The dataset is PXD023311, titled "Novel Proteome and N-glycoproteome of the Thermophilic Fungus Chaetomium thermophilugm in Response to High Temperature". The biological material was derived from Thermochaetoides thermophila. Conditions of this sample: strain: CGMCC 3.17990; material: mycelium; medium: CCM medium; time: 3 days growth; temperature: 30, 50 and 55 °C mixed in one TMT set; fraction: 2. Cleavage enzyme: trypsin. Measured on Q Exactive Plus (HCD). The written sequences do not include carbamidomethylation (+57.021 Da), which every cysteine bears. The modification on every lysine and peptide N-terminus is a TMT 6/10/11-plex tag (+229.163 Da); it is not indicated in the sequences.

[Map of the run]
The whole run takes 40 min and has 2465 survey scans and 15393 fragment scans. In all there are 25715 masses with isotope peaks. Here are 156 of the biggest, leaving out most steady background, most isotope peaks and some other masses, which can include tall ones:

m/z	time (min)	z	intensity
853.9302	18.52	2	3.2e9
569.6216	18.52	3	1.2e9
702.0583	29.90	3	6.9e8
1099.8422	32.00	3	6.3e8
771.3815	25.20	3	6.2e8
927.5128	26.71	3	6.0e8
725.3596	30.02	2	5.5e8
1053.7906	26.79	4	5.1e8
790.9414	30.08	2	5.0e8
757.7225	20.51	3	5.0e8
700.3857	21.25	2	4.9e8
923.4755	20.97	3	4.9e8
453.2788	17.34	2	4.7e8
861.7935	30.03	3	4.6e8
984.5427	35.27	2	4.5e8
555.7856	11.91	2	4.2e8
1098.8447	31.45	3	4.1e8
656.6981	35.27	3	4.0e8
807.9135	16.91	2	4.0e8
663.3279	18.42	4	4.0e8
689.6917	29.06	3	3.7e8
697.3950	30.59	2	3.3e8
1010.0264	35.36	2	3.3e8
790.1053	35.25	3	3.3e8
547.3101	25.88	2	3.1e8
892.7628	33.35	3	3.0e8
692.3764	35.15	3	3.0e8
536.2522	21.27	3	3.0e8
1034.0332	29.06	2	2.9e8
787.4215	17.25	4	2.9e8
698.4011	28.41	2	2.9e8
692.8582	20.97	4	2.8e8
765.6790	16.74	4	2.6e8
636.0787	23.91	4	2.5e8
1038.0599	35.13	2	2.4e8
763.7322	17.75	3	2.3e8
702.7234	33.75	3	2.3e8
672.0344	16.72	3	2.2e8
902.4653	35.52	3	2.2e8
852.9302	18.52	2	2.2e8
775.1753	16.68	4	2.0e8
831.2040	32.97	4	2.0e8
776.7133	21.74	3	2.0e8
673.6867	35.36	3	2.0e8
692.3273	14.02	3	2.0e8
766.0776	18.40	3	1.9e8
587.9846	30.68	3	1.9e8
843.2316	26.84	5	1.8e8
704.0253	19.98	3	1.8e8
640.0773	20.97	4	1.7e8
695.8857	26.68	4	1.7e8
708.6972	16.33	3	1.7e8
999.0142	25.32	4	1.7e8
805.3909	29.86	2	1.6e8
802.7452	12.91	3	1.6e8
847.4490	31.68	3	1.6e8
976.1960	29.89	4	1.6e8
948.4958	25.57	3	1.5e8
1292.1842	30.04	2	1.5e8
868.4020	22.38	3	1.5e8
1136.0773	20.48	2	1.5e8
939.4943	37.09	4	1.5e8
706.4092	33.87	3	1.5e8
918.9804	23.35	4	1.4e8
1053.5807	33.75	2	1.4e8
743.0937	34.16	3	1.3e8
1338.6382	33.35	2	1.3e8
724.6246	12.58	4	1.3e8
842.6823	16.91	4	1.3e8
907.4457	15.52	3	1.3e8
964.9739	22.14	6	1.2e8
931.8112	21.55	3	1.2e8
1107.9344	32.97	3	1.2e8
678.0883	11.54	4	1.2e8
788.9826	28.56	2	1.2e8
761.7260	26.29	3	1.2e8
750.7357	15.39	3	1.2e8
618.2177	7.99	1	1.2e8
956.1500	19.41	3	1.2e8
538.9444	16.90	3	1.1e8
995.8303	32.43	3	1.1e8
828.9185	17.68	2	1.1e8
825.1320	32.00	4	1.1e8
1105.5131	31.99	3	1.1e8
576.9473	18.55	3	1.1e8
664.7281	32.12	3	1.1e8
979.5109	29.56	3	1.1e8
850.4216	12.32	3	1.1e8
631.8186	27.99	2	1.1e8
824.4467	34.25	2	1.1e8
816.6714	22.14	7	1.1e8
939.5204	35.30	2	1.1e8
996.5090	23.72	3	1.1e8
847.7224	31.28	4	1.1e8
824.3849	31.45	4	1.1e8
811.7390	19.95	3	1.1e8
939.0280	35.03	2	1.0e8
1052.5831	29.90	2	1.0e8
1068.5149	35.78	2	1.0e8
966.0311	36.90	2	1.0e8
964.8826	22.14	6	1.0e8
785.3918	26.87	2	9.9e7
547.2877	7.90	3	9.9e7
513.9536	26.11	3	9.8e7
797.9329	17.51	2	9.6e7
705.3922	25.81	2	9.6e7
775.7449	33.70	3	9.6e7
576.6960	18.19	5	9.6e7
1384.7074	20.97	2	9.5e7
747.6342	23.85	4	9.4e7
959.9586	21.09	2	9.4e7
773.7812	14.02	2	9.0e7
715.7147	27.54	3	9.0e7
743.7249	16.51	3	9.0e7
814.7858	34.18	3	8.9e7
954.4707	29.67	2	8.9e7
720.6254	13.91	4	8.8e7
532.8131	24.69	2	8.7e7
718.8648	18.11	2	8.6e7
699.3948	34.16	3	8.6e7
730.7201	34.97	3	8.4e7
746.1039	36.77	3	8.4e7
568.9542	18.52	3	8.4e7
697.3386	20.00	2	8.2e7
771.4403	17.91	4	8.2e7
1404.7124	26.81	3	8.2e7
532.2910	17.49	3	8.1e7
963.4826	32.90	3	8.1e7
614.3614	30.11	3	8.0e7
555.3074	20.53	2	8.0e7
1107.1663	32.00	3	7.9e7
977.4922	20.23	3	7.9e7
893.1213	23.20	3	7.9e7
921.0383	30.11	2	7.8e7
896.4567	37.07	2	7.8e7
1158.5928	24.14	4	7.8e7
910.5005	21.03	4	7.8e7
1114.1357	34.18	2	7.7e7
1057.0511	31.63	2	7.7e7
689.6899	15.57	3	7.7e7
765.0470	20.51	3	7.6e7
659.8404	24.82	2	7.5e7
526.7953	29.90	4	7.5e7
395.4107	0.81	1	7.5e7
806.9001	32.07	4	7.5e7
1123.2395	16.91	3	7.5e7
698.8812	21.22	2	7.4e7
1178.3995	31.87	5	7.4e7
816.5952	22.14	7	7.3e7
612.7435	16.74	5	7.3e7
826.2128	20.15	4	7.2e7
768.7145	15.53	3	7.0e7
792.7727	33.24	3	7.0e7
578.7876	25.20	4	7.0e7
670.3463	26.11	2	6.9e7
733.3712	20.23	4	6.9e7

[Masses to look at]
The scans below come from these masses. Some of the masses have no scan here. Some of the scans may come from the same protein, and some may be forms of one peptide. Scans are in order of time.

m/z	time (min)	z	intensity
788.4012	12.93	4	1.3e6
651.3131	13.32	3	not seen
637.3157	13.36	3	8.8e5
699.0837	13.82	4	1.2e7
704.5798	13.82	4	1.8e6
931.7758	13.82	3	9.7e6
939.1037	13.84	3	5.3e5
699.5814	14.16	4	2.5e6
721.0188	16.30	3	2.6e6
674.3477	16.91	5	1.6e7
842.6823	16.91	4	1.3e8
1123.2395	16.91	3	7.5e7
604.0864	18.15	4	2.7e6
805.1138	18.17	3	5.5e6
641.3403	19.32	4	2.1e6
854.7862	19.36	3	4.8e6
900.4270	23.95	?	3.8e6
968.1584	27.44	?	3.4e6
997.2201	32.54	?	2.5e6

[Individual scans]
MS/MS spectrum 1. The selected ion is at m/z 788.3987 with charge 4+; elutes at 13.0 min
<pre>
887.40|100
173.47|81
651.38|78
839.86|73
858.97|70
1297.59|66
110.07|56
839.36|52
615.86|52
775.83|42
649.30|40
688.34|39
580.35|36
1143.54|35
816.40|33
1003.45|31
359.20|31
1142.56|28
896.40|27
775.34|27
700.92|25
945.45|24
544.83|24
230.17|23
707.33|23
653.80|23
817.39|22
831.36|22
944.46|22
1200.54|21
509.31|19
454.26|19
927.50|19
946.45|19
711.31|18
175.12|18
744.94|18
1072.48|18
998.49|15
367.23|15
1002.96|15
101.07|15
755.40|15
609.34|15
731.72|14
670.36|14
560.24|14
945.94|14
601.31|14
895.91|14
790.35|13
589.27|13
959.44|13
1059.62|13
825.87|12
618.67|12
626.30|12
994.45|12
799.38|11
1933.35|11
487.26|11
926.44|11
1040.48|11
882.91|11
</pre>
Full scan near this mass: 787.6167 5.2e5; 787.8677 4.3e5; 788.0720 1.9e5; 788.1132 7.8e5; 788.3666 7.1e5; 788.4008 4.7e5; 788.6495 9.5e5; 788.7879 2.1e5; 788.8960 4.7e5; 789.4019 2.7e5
Explained peaks:
101.07 imm Q
110.07 imm H
175.12 y1
230.17 intact tag
509.31 b5²⁺
544.83 b6²⁺
580.35 b7²⁺
615.86 b8²⁺
618.67 b14³⁺
649.30 y13²⁺
651.38 b9²⁺
700.92 b10²⁺
731.72 b18³⁺
755.40 b19³⁺
775.34 y15²⁺
790.35 y7
858.97 b13²⁺
887.40 y8
927.50 b14²⁺
1072.48 y10
1200.54 y12
1297.59 y13
Putative peptide: KSSQQAAAAVSNDHPGANAPGESNNNR
Posterior probability: 99%
Source protein: EDC4-like protein pdc1 beta-propeller domain-containing protein (CTHT_0007720, G0RYS4, Chaetomium thermophilum)

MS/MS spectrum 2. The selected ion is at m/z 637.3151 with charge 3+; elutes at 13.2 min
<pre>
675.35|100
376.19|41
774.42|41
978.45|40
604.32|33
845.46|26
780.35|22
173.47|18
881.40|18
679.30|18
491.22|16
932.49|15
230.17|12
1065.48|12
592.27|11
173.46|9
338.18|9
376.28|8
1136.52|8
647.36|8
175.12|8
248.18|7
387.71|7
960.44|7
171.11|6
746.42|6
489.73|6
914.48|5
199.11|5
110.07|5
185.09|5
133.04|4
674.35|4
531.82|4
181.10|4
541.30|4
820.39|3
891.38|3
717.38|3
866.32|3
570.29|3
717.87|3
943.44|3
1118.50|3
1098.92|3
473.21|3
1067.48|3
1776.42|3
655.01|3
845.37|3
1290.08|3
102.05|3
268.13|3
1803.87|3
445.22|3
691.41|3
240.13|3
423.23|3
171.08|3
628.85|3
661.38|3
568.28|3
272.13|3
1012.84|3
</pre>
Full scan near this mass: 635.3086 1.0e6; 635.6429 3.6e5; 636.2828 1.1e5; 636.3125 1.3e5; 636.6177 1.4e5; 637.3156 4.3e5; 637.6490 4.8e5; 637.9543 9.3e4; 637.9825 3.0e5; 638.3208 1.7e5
Explained peaks:
102.05 imm E
171.11 int AV
175.12 y1
181.10 int PT-H2O
185.09 int SP
199.11 int PT
230.17 intact tag
272.13 y2-NH3
376.19 y3
473.21 y4-H2O
489.73 y9²⁺
491.22 y4
592.27 y5
604.32 b4
647.36 a5
675.35 b5
679.30 y6
746.42 a6
774.42 b6
780.35 y7
845.46 b7
881.40 y8
914.48 b8-H2O
932.49 b8
960.44 y9-H2O
978.45 y9
1065.48 y10
1118.50 y11-H2O
1136.52 y11
Putative peptide: TGSEAVASPTTSTN(+0.98)SNR
Posterior probability: 99%
Source protein: Putative ADP-ribosylation factor (CTHT_0022370, G0S432, Chaetomium thermophilum)

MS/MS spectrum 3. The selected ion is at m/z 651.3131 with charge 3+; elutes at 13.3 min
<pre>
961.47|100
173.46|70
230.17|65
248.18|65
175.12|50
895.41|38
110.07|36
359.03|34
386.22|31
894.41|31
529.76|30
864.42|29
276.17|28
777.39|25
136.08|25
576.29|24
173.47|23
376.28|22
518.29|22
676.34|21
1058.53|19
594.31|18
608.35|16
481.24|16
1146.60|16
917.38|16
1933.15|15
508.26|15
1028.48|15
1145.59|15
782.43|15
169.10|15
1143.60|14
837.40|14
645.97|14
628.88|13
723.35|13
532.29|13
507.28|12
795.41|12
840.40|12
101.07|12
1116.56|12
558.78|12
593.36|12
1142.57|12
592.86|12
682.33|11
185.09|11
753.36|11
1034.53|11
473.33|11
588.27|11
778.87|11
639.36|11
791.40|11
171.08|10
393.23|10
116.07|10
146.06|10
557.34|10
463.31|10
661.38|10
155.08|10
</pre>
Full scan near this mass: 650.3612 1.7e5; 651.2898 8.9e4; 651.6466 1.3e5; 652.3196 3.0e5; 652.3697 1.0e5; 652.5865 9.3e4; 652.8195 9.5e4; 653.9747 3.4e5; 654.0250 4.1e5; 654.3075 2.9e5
Explained peaks:
101.07 imm Q
136.08 imm Y
175.12 y1
230.17 intact tag
393.23 b1
481.24 y9²⁺
507.28 b2
529.76 y10²⁺
594.31 b3
676.34 y6
723.35 b4
777.39 y7
837.40 b5
864.42 y8
894.41 b6
961.47 y9
1058.53 y10
Putative peptide: YNSQ(+0.98)NGPPSTSQQASR
Posterior probability: 60%
Could also be: YNSQN(+0.98)GPPSTSQQASR (35%)
Source protein: EDC4-like protein pdc1 beta-propeller domain-containing protein (CTHT_0007720, G0RYS4, Chaetomium thermophilum)

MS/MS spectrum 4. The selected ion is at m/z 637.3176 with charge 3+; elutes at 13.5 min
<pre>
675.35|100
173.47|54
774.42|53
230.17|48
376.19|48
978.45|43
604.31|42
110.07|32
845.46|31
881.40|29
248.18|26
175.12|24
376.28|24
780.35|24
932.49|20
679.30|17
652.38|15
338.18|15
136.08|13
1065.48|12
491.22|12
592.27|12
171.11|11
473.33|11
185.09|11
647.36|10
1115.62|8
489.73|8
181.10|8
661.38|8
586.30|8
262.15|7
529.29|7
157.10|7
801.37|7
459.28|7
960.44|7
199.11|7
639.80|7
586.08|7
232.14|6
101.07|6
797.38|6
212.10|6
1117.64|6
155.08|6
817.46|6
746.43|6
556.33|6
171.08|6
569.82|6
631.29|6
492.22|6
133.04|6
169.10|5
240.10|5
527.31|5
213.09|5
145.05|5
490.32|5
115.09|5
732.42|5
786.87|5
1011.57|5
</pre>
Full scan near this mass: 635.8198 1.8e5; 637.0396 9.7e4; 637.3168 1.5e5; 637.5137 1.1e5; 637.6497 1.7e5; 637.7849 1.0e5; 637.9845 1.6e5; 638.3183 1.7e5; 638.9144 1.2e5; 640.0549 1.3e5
The same precursor as scan 2 and at about the same time. The peaks in common include that scan's y4, y5, y6, y7, y8, y9, y9²⁺ and y10.
Explained peaks:
157.10 int SP-CO
171.11 int AV
175.12 y1
181.10 int PT-H2O
185.09 int SP
199.11 int PT
230.17 intact tag
376.19 y3
489.73 y9²⁺
491.22 y4
592.27 y5
604.31 b4
647.36 a5
675.35 b5
679.30 y6
746.43 a6
774.42 b6
780.35 y7
817.46 a7
845.46 b7
881.40 y8
932.49 b8
960.44 y9-H2O
978.45 y9
1065.48 y10
Putative peptide: TGSEAVASPTTSTN(+0.98)SNR
Posterior probability: 95%
Source protein: Putative ADP-ribosylation factor (CTHT_0022370, G0S432, Chaetomium thermophilum)

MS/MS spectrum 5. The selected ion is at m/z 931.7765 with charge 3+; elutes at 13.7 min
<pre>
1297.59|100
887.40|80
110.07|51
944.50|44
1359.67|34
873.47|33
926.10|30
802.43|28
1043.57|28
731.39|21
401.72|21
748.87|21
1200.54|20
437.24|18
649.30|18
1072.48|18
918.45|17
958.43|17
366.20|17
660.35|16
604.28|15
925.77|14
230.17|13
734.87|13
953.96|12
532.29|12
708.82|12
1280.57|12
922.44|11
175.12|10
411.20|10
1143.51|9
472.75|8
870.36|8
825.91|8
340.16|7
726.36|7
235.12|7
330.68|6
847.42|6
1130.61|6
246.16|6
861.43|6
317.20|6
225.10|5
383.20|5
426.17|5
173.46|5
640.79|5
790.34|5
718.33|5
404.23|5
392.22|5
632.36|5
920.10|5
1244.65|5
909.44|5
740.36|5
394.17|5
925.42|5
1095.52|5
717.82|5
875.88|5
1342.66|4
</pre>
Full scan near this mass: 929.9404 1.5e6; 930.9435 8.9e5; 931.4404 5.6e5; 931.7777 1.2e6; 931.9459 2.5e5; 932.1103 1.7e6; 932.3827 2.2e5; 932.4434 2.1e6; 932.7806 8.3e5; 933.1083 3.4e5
Against scan 1, this peptide measures about 357.26 Da lighter. The peaks in common include scan 1's y1, y7, y8, y10, y12, y13 and y13²⁺. Shifted by that mass, divided by the ion's charge: that scan's b14²⁺ to 748.87 (b13²⁺ here).
Explained peaks:
110.07 imm H
175.12 y1
230.17 intact tag
235.12 int HP
317.20 b1
340.16 int PGAN
404.23 b2
411.20 int PGANA
532.29 b3
604.28 y5
632.36 a4
640.79 y13-NH3²⁺
649.30 y13²⁺
660.35 b4
708.82 y14-H2O²⁺
717.82 y14²⁺
718.33 y14²⁺ iso1
731.39 b5
740.36 b13-NH3²⁺
748.87 b13²⁺
790.34 y7
802.43 b6
825.91 b15²⁺
861.43 b16²⁺
870.36 y8-NH3
873.47 b7
875.88 y17²⁺
887.40 y8
909.44 b17-H2O²⁺
918.45 b17²⁺
925.42 y18²⁺
925.77 parent-H2O³⁺
926.10 parent-NH3³⁺
944.50 b8
953.96 b18²⁺
958.43 y9
1043.57 b9
1072.48 y10
1095.52 b21²⁺
1130.61 b10
1143.51 y11
1200.54 y12
1244.65 b11
1280.57 y13-NH3
1297.59 y13
1342.66 b12-NH3
1359.67 b12
Putative peptide: SSQQAAAAVSNDHPGANAPGESNNNR
Posterior probability: 99%
Source protein: EDC4-like protein pdc1 beta-propeller domain-containing protein (CTHT_0007720, G0RYS4, Chaetomium thermophilum)

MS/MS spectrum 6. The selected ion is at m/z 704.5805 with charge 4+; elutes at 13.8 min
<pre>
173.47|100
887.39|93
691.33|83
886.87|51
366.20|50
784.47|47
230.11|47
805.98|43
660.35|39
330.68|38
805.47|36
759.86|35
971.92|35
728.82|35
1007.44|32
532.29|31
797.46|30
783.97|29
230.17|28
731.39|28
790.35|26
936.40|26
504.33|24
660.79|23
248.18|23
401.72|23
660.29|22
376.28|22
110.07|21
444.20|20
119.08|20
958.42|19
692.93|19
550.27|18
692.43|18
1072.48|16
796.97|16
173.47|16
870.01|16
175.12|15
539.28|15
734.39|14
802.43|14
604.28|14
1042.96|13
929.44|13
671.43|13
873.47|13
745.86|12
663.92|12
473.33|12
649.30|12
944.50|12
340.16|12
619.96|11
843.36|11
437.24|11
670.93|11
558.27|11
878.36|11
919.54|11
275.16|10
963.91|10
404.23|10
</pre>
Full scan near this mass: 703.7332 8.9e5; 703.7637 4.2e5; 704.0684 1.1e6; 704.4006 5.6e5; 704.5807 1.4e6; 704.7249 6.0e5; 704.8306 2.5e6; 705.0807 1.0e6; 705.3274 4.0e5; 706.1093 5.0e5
Compared with scan 5, this peptide measures about 21.99 Da heavier. The peaks in common include that scan's b8, y1, y5, y7, y8, y9, y10 and y13²⁺. Moved by the same mass, divided by the ion's charge: that scan's b13²⁺ to 759.86, b17²⁺ to 929.44, y17²⁺ to 886.87, y18²⁺ to 936.40.
Explained peaks:
110.07 imm H
175.12 y1
230.17 intact tag
340.16 int PGAN
404.23 b2
444.20 y8²⁺
532.29 b3
604.28 y5
649.30 y13²⁺
660.35 b4
731.39 b5
759.86 b13²⁺
790.35 y7
802.43 b6
843.36 y16²⁺
873.47 b7
878.36 y17-NH3²⁺
886.87 y17²⁺
887.39 y8
929.44 b17²⁺
936.40 y18²⁺
944.50 b8
958.42 y9
971.92 y19²⁺
1007.44 y20²⁺
1042.96 y21²⁺
1072.48 y10
Putative peptide: SSQQAAAAVSNDHPGANAPGESNNNR with a sodium ion in place of a proton (+21.982 Da) (unlocalised)
Posterior probability: 90%
Source protein: EDC4-like protein pdc1 beta-propeller domain-containing protein (CTHT_0007720, G0RYS4, Chaetomium thermophilum)

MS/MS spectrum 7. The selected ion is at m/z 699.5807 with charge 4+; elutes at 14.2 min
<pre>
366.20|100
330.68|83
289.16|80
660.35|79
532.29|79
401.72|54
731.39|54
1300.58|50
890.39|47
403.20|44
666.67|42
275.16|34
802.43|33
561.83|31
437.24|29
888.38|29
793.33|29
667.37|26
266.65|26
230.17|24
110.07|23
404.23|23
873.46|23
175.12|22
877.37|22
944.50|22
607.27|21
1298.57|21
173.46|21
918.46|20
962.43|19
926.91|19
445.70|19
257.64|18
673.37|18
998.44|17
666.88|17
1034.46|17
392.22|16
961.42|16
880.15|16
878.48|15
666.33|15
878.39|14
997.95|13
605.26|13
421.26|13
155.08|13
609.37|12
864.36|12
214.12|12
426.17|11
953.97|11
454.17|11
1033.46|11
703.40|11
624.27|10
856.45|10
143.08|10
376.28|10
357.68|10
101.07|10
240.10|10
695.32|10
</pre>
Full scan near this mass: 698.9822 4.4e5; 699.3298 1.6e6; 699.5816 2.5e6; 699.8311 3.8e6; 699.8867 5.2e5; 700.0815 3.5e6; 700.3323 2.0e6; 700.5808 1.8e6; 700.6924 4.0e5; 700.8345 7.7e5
Explained peaks:
101.07 imm Q
110.07 imm H
175.12 y1
214.12 int AAA
230.17 intact tag
289.16 y2
403.20 y3
404.23 b2
454.17 int SNDH
532.29 b3
605.26 y5
660.35 b4
703.40 a5
731.39 b5
802.43 b6
873.46 b7
888.38 y8
944.50 b8
953.97 b18²⁺
961.42 y19²⁺
1298.57 y13
Putative peptide: SSQQAAAAVSNDHPGANAPGESN(+0.98)NNR as its M+1 isotope
Posterior probability: 90%
Source protein: EDC4-like protein pdc1 beta-propeller domain-containing protein (CTHT_0007720, G0RYS4, Chaetomium thermophilum)

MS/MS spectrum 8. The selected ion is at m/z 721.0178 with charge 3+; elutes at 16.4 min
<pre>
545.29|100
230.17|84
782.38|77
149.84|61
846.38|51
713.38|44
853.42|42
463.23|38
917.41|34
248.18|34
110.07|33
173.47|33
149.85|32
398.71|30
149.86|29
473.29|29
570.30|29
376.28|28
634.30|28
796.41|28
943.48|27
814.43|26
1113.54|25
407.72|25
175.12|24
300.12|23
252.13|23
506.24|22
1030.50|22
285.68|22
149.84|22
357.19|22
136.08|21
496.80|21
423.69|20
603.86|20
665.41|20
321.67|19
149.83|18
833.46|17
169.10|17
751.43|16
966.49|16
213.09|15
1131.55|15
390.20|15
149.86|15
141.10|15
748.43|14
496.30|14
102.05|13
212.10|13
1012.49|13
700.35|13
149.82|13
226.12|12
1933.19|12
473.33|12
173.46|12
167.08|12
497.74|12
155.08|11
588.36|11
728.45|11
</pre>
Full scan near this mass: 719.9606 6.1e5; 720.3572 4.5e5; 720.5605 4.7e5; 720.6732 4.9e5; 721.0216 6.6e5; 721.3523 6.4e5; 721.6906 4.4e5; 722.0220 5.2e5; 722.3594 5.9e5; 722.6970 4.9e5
Explained peaks:
102.05 imm E
175.12 y1
230.17 intact tag
423.69 y7²⁺
506.24 y4
545.29 b3
570.30 y5-CH4SO
634.30 y5
713.38 b5
782.38 y7-CH4SO
796.41 b6-H2O
814.43 b6
846.38 y7
853.42 y8-CH4SO
917.41 y8
943.48 b7
1012.49 b8-H2O
1030.50 b8
1113.54 b9-H2O
1131.55 b9
Putative peptide: NSNPATESTIAPDQPM(+15.99)SR
Posterior probability: 99%
Source protein: Putative ADP-ribosylation factor (CTHT_0022370, G0S432, Chaetomium thermophilum)

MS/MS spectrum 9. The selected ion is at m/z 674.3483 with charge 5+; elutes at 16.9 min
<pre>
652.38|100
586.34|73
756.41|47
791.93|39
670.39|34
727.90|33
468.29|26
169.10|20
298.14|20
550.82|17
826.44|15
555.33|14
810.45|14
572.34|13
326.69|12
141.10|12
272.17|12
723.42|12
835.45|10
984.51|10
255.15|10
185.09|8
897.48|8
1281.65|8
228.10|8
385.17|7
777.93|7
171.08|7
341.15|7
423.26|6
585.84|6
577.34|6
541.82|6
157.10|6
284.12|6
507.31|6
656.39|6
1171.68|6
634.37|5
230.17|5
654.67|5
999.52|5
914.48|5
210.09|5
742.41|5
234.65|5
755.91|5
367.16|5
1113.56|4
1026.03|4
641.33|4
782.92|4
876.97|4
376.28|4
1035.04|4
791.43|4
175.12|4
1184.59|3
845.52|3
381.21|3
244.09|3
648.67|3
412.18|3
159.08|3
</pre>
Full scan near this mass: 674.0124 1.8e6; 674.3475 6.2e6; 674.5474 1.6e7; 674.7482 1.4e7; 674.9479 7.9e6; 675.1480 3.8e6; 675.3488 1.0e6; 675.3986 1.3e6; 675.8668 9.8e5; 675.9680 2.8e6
Explained peaks:
141.10 int PA-CO
157.10 int PS-CO
159.08 int AS
169.10 int PA
175.12 y1
185.09 int PS
230.17 intact tag
234.65 y4²⁺
244.09 int AN(+0.98)G
255.15 y2-NH3
272.17 y2
284.12 int PAN(+0.98)
298.14 int PAE
326.69 y6²⁺
341.15 int PAN(+0.98)G
381.21 int PSPV
385.17 int PAES
412.18 int PAN(+0.98)GA
423.26 b3²⁺
468.29 y4
507.31 b5²⁺
541.82 b6-H2O²⁺
550.82 b6²⁺
555.33 y5
577.34 b7-H2O²⁺
586.34 b7²⁺
634.37 y6-H2O
641.33 y13²⁺
652.38 y6
670.39 b9²⁺
723.42 y7
727.90 b10²⁺
756.41 b11²⁺
782.92 b12-H2O²⁺
791.93 b12²⁺
810.45 y8
826.44 b13-H2O²⁺
835.45 b13²⁺
845.52 b3
876.97 b14-H2O²⁺
897.48 y9
914.48 b15²⁺
984.51 y10
999.52 b17-H2O²⁺
1035.04 b18-H2O²⁺
1113.56 y11
1171.68 b7
1184.59 y12
1281.65 y13
Putative peptide: EEKPASAPAN(+0.98)GASTGSTAPAESSSAPSPVPR
Posterior probability: 98%
Source protein: DUF2433 domain-containing protein (CTHT_0043510, G0S8V0, Chaetomium thermophilum)

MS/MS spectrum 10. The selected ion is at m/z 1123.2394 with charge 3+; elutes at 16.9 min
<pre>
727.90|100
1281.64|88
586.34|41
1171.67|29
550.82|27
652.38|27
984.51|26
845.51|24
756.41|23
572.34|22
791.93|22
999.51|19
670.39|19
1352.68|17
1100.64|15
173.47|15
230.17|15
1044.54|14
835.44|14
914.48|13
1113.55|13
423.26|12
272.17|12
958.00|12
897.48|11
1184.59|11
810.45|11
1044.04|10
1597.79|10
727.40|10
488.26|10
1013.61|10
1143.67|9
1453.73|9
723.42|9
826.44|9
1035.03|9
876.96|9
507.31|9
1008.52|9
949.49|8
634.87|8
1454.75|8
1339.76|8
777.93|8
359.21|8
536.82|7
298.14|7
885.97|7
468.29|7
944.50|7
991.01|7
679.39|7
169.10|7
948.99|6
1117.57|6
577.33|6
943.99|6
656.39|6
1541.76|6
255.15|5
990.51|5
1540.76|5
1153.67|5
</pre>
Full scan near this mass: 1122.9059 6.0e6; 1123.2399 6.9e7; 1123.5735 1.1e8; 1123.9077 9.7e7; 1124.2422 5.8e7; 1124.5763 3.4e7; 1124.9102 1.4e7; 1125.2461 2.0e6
Same neutral mass as scan 9, at another charge and at about the same time. Shared peaks include scan 9's y6, y7, y8, y9, y10, y11, y12 and y13.
Explained peaks:
169.10 int PA
230.17 intact tag
255.15 y2-NH3
272.17 y2
298.14 int PAE
359.21 b1
423.26 b3²⁺
468.29 y4
488.26 b2
507.31 b5²⁺
550.82 b6²⁺
577.33 b7-H2O²⁺
586.34 b7²⁺
634.87 b8²⁺
652.38 y6
670.39 b9²⁺
723.42 y7
727.90 b10²⁺
756.41 b11²⁺
791.93 b12²⁺
810.45 y8
826.44 b13-H2O²⁺
835.44 b13²⁺
845.51 b3
876.96 b14-H2O²⁺
885.97 b14²⁺
897.48 y9
914.48 b15²⁺
948.99 b16-H2O²⁺
949.49 b16-H2O²⁺ iso1
958.00 b16²⁺
984.51 y10
999.51 b17-H2O²⁺
1008.52 b17²⁺
1013.61 b5
1035.03 b18-H2O²⁺
1044.04 b18²⁺
1044.54 b18²⁺ iso1
1100.64 b6
1113.55 y11
1117.57 parent-NH3³⁺
1143.67 a7
1153.67 b7-H2O
1171.67 b7
1184.59 y12
1281.64 y13
1339.76 b9
1352.68 y14
1453.73 y15
1540.76 y16
1541.76 y16 iso1
1597.79 y17
Putative peptide: EEKPASAPAN(+0.98)GASTGSTAPAESSSAPSPVPR
Posterior probability: 98%
Source protein: DUF2433 domain-containing protein (CTHT_0043510, G0S8V0, Chaetomium thermophilum)

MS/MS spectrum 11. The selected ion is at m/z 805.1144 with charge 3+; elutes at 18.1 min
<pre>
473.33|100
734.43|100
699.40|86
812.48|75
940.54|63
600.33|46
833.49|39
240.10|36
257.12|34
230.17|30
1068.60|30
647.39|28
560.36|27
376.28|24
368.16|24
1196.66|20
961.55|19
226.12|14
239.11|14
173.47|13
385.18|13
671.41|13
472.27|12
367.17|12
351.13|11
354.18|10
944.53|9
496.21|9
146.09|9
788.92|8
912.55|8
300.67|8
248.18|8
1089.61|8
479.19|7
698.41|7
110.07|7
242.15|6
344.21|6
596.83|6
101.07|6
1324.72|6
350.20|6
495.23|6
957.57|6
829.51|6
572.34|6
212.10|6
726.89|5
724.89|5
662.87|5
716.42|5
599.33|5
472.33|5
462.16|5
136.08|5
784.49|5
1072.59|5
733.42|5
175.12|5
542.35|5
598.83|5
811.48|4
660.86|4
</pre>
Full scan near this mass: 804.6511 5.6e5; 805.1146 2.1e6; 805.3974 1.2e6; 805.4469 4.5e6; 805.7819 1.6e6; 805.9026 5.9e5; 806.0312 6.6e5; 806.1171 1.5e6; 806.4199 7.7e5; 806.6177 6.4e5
Explained peaks:
101.07 imm Q
230.17 intact tag
242.15 int LQ
257.12 int QQ
344.21 b1
376.28 y1
385.18 int QQQ
472.27 b2
473.33 y2
542.35 y3-H2O
560.36 y3
572.34 a3
600.33 b3
647.39 y4
671.41 a4
699.40 b4
716.42 y5-H2O
734.43 y5
784.49 a5
812.48 b5
833.49 y6
912.55 a6
940.54 b6
944.53 y7-NH3
961.55 y7
1068.60 b7
1072.59 y8-NH3
1089.61 y8
1196.66 b8
1324.72 b9
Putative peptide: NQQVLQQQQQQVSSSPK
Posterior probability: 99%
Source protein: non-specific serine/threonine protein kinase (CTHT_0070950, G0SFI5, Chaetomium thermophilum)

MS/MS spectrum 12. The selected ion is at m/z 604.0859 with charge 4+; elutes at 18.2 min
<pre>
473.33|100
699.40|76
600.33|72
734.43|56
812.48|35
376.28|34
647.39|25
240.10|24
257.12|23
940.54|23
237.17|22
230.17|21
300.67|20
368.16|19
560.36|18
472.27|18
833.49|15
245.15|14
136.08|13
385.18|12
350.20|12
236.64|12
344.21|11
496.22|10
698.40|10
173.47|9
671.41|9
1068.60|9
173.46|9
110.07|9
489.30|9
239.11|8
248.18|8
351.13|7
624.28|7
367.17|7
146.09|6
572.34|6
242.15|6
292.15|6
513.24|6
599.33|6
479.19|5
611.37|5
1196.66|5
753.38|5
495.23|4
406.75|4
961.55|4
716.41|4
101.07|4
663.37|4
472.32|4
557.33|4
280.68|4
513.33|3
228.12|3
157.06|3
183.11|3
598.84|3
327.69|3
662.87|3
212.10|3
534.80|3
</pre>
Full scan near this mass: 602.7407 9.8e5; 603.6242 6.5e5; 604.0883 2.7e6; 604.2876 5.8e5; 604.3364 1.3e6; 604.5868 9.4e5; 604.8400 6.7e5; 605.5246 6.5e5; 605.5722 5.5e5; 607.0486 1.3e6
The same neutral mass as scan 11, at another charge and at about the same time. Recurring here: scan 11's b8, y1, y2, y3, y4, y5, y6 and y7.
Explained peaks:
101.07 imm Q
230.17 intact tag
237.17 y2²⁺
242.15 int LQ
257.12 int QQ
280.68 y3²⁺
344.21 b1
376.28 y1
385.18 int QQQ
472.27 b2
473.33 y2
513.24 int QQQQ
560.36 y3
572.34 a3
600.33 b3
647.39 y4
671.41 a4
699.40 b4
716.41 y5-H2O
734.43 y5
812.48 b5
833.49 y6
940.54 b6
961.55 y7
1068.60 b7
1196.66 b8
Putative peptide: NQQVLQQQQQQVSSSPK
Posterior probability: 99%
Source protein: non-specific serine/threonine protein kinase (CTHT_0070950, G0SFI5, Chaetomium thermophilum)

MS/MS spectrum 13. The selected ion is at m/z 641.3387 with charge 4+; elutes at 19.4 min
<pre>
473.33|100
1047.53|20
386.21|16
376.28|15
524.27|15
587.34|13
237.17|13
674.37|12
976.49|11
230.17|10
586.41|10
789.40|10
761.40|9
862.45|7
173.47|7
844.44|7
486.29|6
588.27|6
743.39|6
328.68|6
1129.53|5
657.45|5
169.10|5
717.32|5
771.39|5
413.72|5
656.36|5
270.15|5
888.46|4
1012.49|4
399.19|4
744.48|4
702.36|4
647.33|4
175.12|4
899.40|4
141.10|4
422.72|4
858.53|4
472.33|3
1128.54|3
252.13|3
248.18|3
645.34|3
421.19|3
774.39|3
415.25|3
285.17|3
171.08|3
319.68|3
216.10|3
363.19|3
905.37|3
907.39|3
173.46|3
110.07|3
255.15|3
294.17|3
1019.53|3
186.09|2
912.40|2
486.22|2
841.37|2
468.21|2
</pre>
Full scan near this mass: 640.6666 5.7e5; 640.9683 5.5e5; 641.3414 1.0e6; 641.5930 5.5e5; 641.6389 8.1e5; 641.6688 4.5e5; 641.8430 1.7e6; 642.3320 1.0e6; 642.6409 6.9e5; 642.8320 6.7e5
Explained peaks:
141.10 int AP-CO
169.10 int AP
186.09 int NA
216.10 int TN
230.17 intact tag
237.17 y2²⁺
252.13 int PAT-H2O
270.15 int PAT
376.28 y1
399.19 int PATE
415.25 b2
473.33 y2
486.29 b3
586.41 y3
587.34 b4
656.36 b5-H2O
657.45 y4
674.37 b5
743.39 b6-H2O
744.48 y5
761.40 b6
844.44 b7-H2O
858.53 y6
862.45 b7
976.49 b8
1019.53 a9
1047.53 b9
Putative peptide: ANATSSTNAPATESTANSALPK
Posterior probability: 99%
Source protein: Putative ADP-ribosylation factor (CTHT_0022370, G0S432, Chaetomium thermophilum)

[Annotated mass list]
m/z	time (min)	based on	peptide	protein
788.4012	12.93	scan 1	KSSQQAAAAVSNDHPGANAPGESNNNR	EDC4-like protein pdc1 beta-propeller domain-containing protein (G0RYS4)
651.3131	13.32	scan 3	YNSQ(+0.98)NGPPSTSQQASR (site uncertain)	EDC4-like protein pdc1 beta-propeller domain-containing protein (G0RYS4)
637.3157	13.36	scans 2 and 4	TGSEAVASPTTSTN(+0.98)SNR	Putative ADP-ribosylation factor (G0S432)
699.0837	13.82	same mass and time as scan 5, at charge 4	SSQQAAAAVSNDHPGANAPGESNNNR	EDC4-like protein pdc1 beta-propeller domain-containing protein (G0RYS4)
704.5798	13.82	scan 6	SSQQAAAAVSNDHPGANAPGESNNNR + a sodium ion in place of a proton (+21.982 Da) (site open)	EDC4-like protein pdc1 beta-propeller domain-containing protein (G0RYS4)
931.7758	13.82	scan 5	SSQQAAAAVSNDHPGANAPGESNNNR	EDC4-like protein pdc1 beta-propeller domain-containing protein (G0RYS4)
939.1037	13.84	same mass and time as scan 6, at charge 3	SSQQAAAAVSNDHPGANAPGESNNNR with a sodium ion in place of a proton (+21.982 Da); the site is not settled	EDC4-like protein pdc1 beta-propeller domain-containing protein (G0RYS4)
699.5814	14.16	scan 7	SSQQAAAAVSNDHPGANAPGESN(+0.98)NNR as its M+1 isotope	EDC4-like protein pdc1 beta-propeller domain-containing protein (G0RYS4)
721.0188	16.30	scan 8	NSNPATESTIAPDQPM(+15.99)SR	Putative ADP-ribosylation factor (G0S432)
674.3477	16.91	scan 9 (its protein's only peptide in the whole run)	EEKPASAPAN(+0.98)GASTGSTAPAESSSAPSPVPR	DUF2433 domain-containing protein (G0S8V0) (rests on one peptide)
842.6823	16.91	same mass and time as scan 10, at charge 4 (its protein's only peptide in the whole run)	EEKPASAPAN(+0.98)GASTGSTAPAESSSAPSPVPR	DUF2433 domain-containing protein (G0S8V0) (rests on one peptide)
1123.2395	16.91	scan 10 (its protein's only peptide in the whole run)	EEKPASAPAN(+0.98)GASTGSTAPAESSSAPSPVPR	DUF2433 domain-containing protein (G0S8V0) (rests on one peptide)
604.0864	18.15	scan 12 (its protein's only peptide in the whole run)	NQQVLQQQQQQVSSSPK	non-specific serine/threonine protein kinase (G0SFI5) (rests on one peptide)
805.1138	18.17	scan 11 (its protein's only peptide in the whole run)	NQQVLQQQQQQVSSSPK	non-specific serine/threonine protein kinase (G0SFI5) (rests on one peptide)
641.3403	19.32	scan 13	ANATSSTNAPATESTANSALPK	Putative ADP-ribosylation factor (G0S432)
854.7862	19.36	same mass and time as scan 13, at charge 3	ANATSSTNAPATESTANSALPK	Putative ADP-ribosylation factor (G0S432)
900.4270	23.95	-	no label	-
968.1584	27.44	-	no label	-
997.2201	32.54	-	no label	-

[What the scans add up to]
- Scans 1, 3, 5, 6 and 7: 3 peptides of EDC4-like protein pdc1 beta-propeller domain-containing protein (CTHT_0007720, G0RYS4, Chaetomium thermophilum). These scans cover residues 149-164 and 1093-1119 of its 1659 residues.
- Scans 2, 4, 8 and 13: 3 peptides of Putative ADP-ribosylation factor (CTHT_0022370, G0S432, Chaetomium thermophilum). These scans cover residues 345-362, 643-664 and 844-860 of its 1801 residues.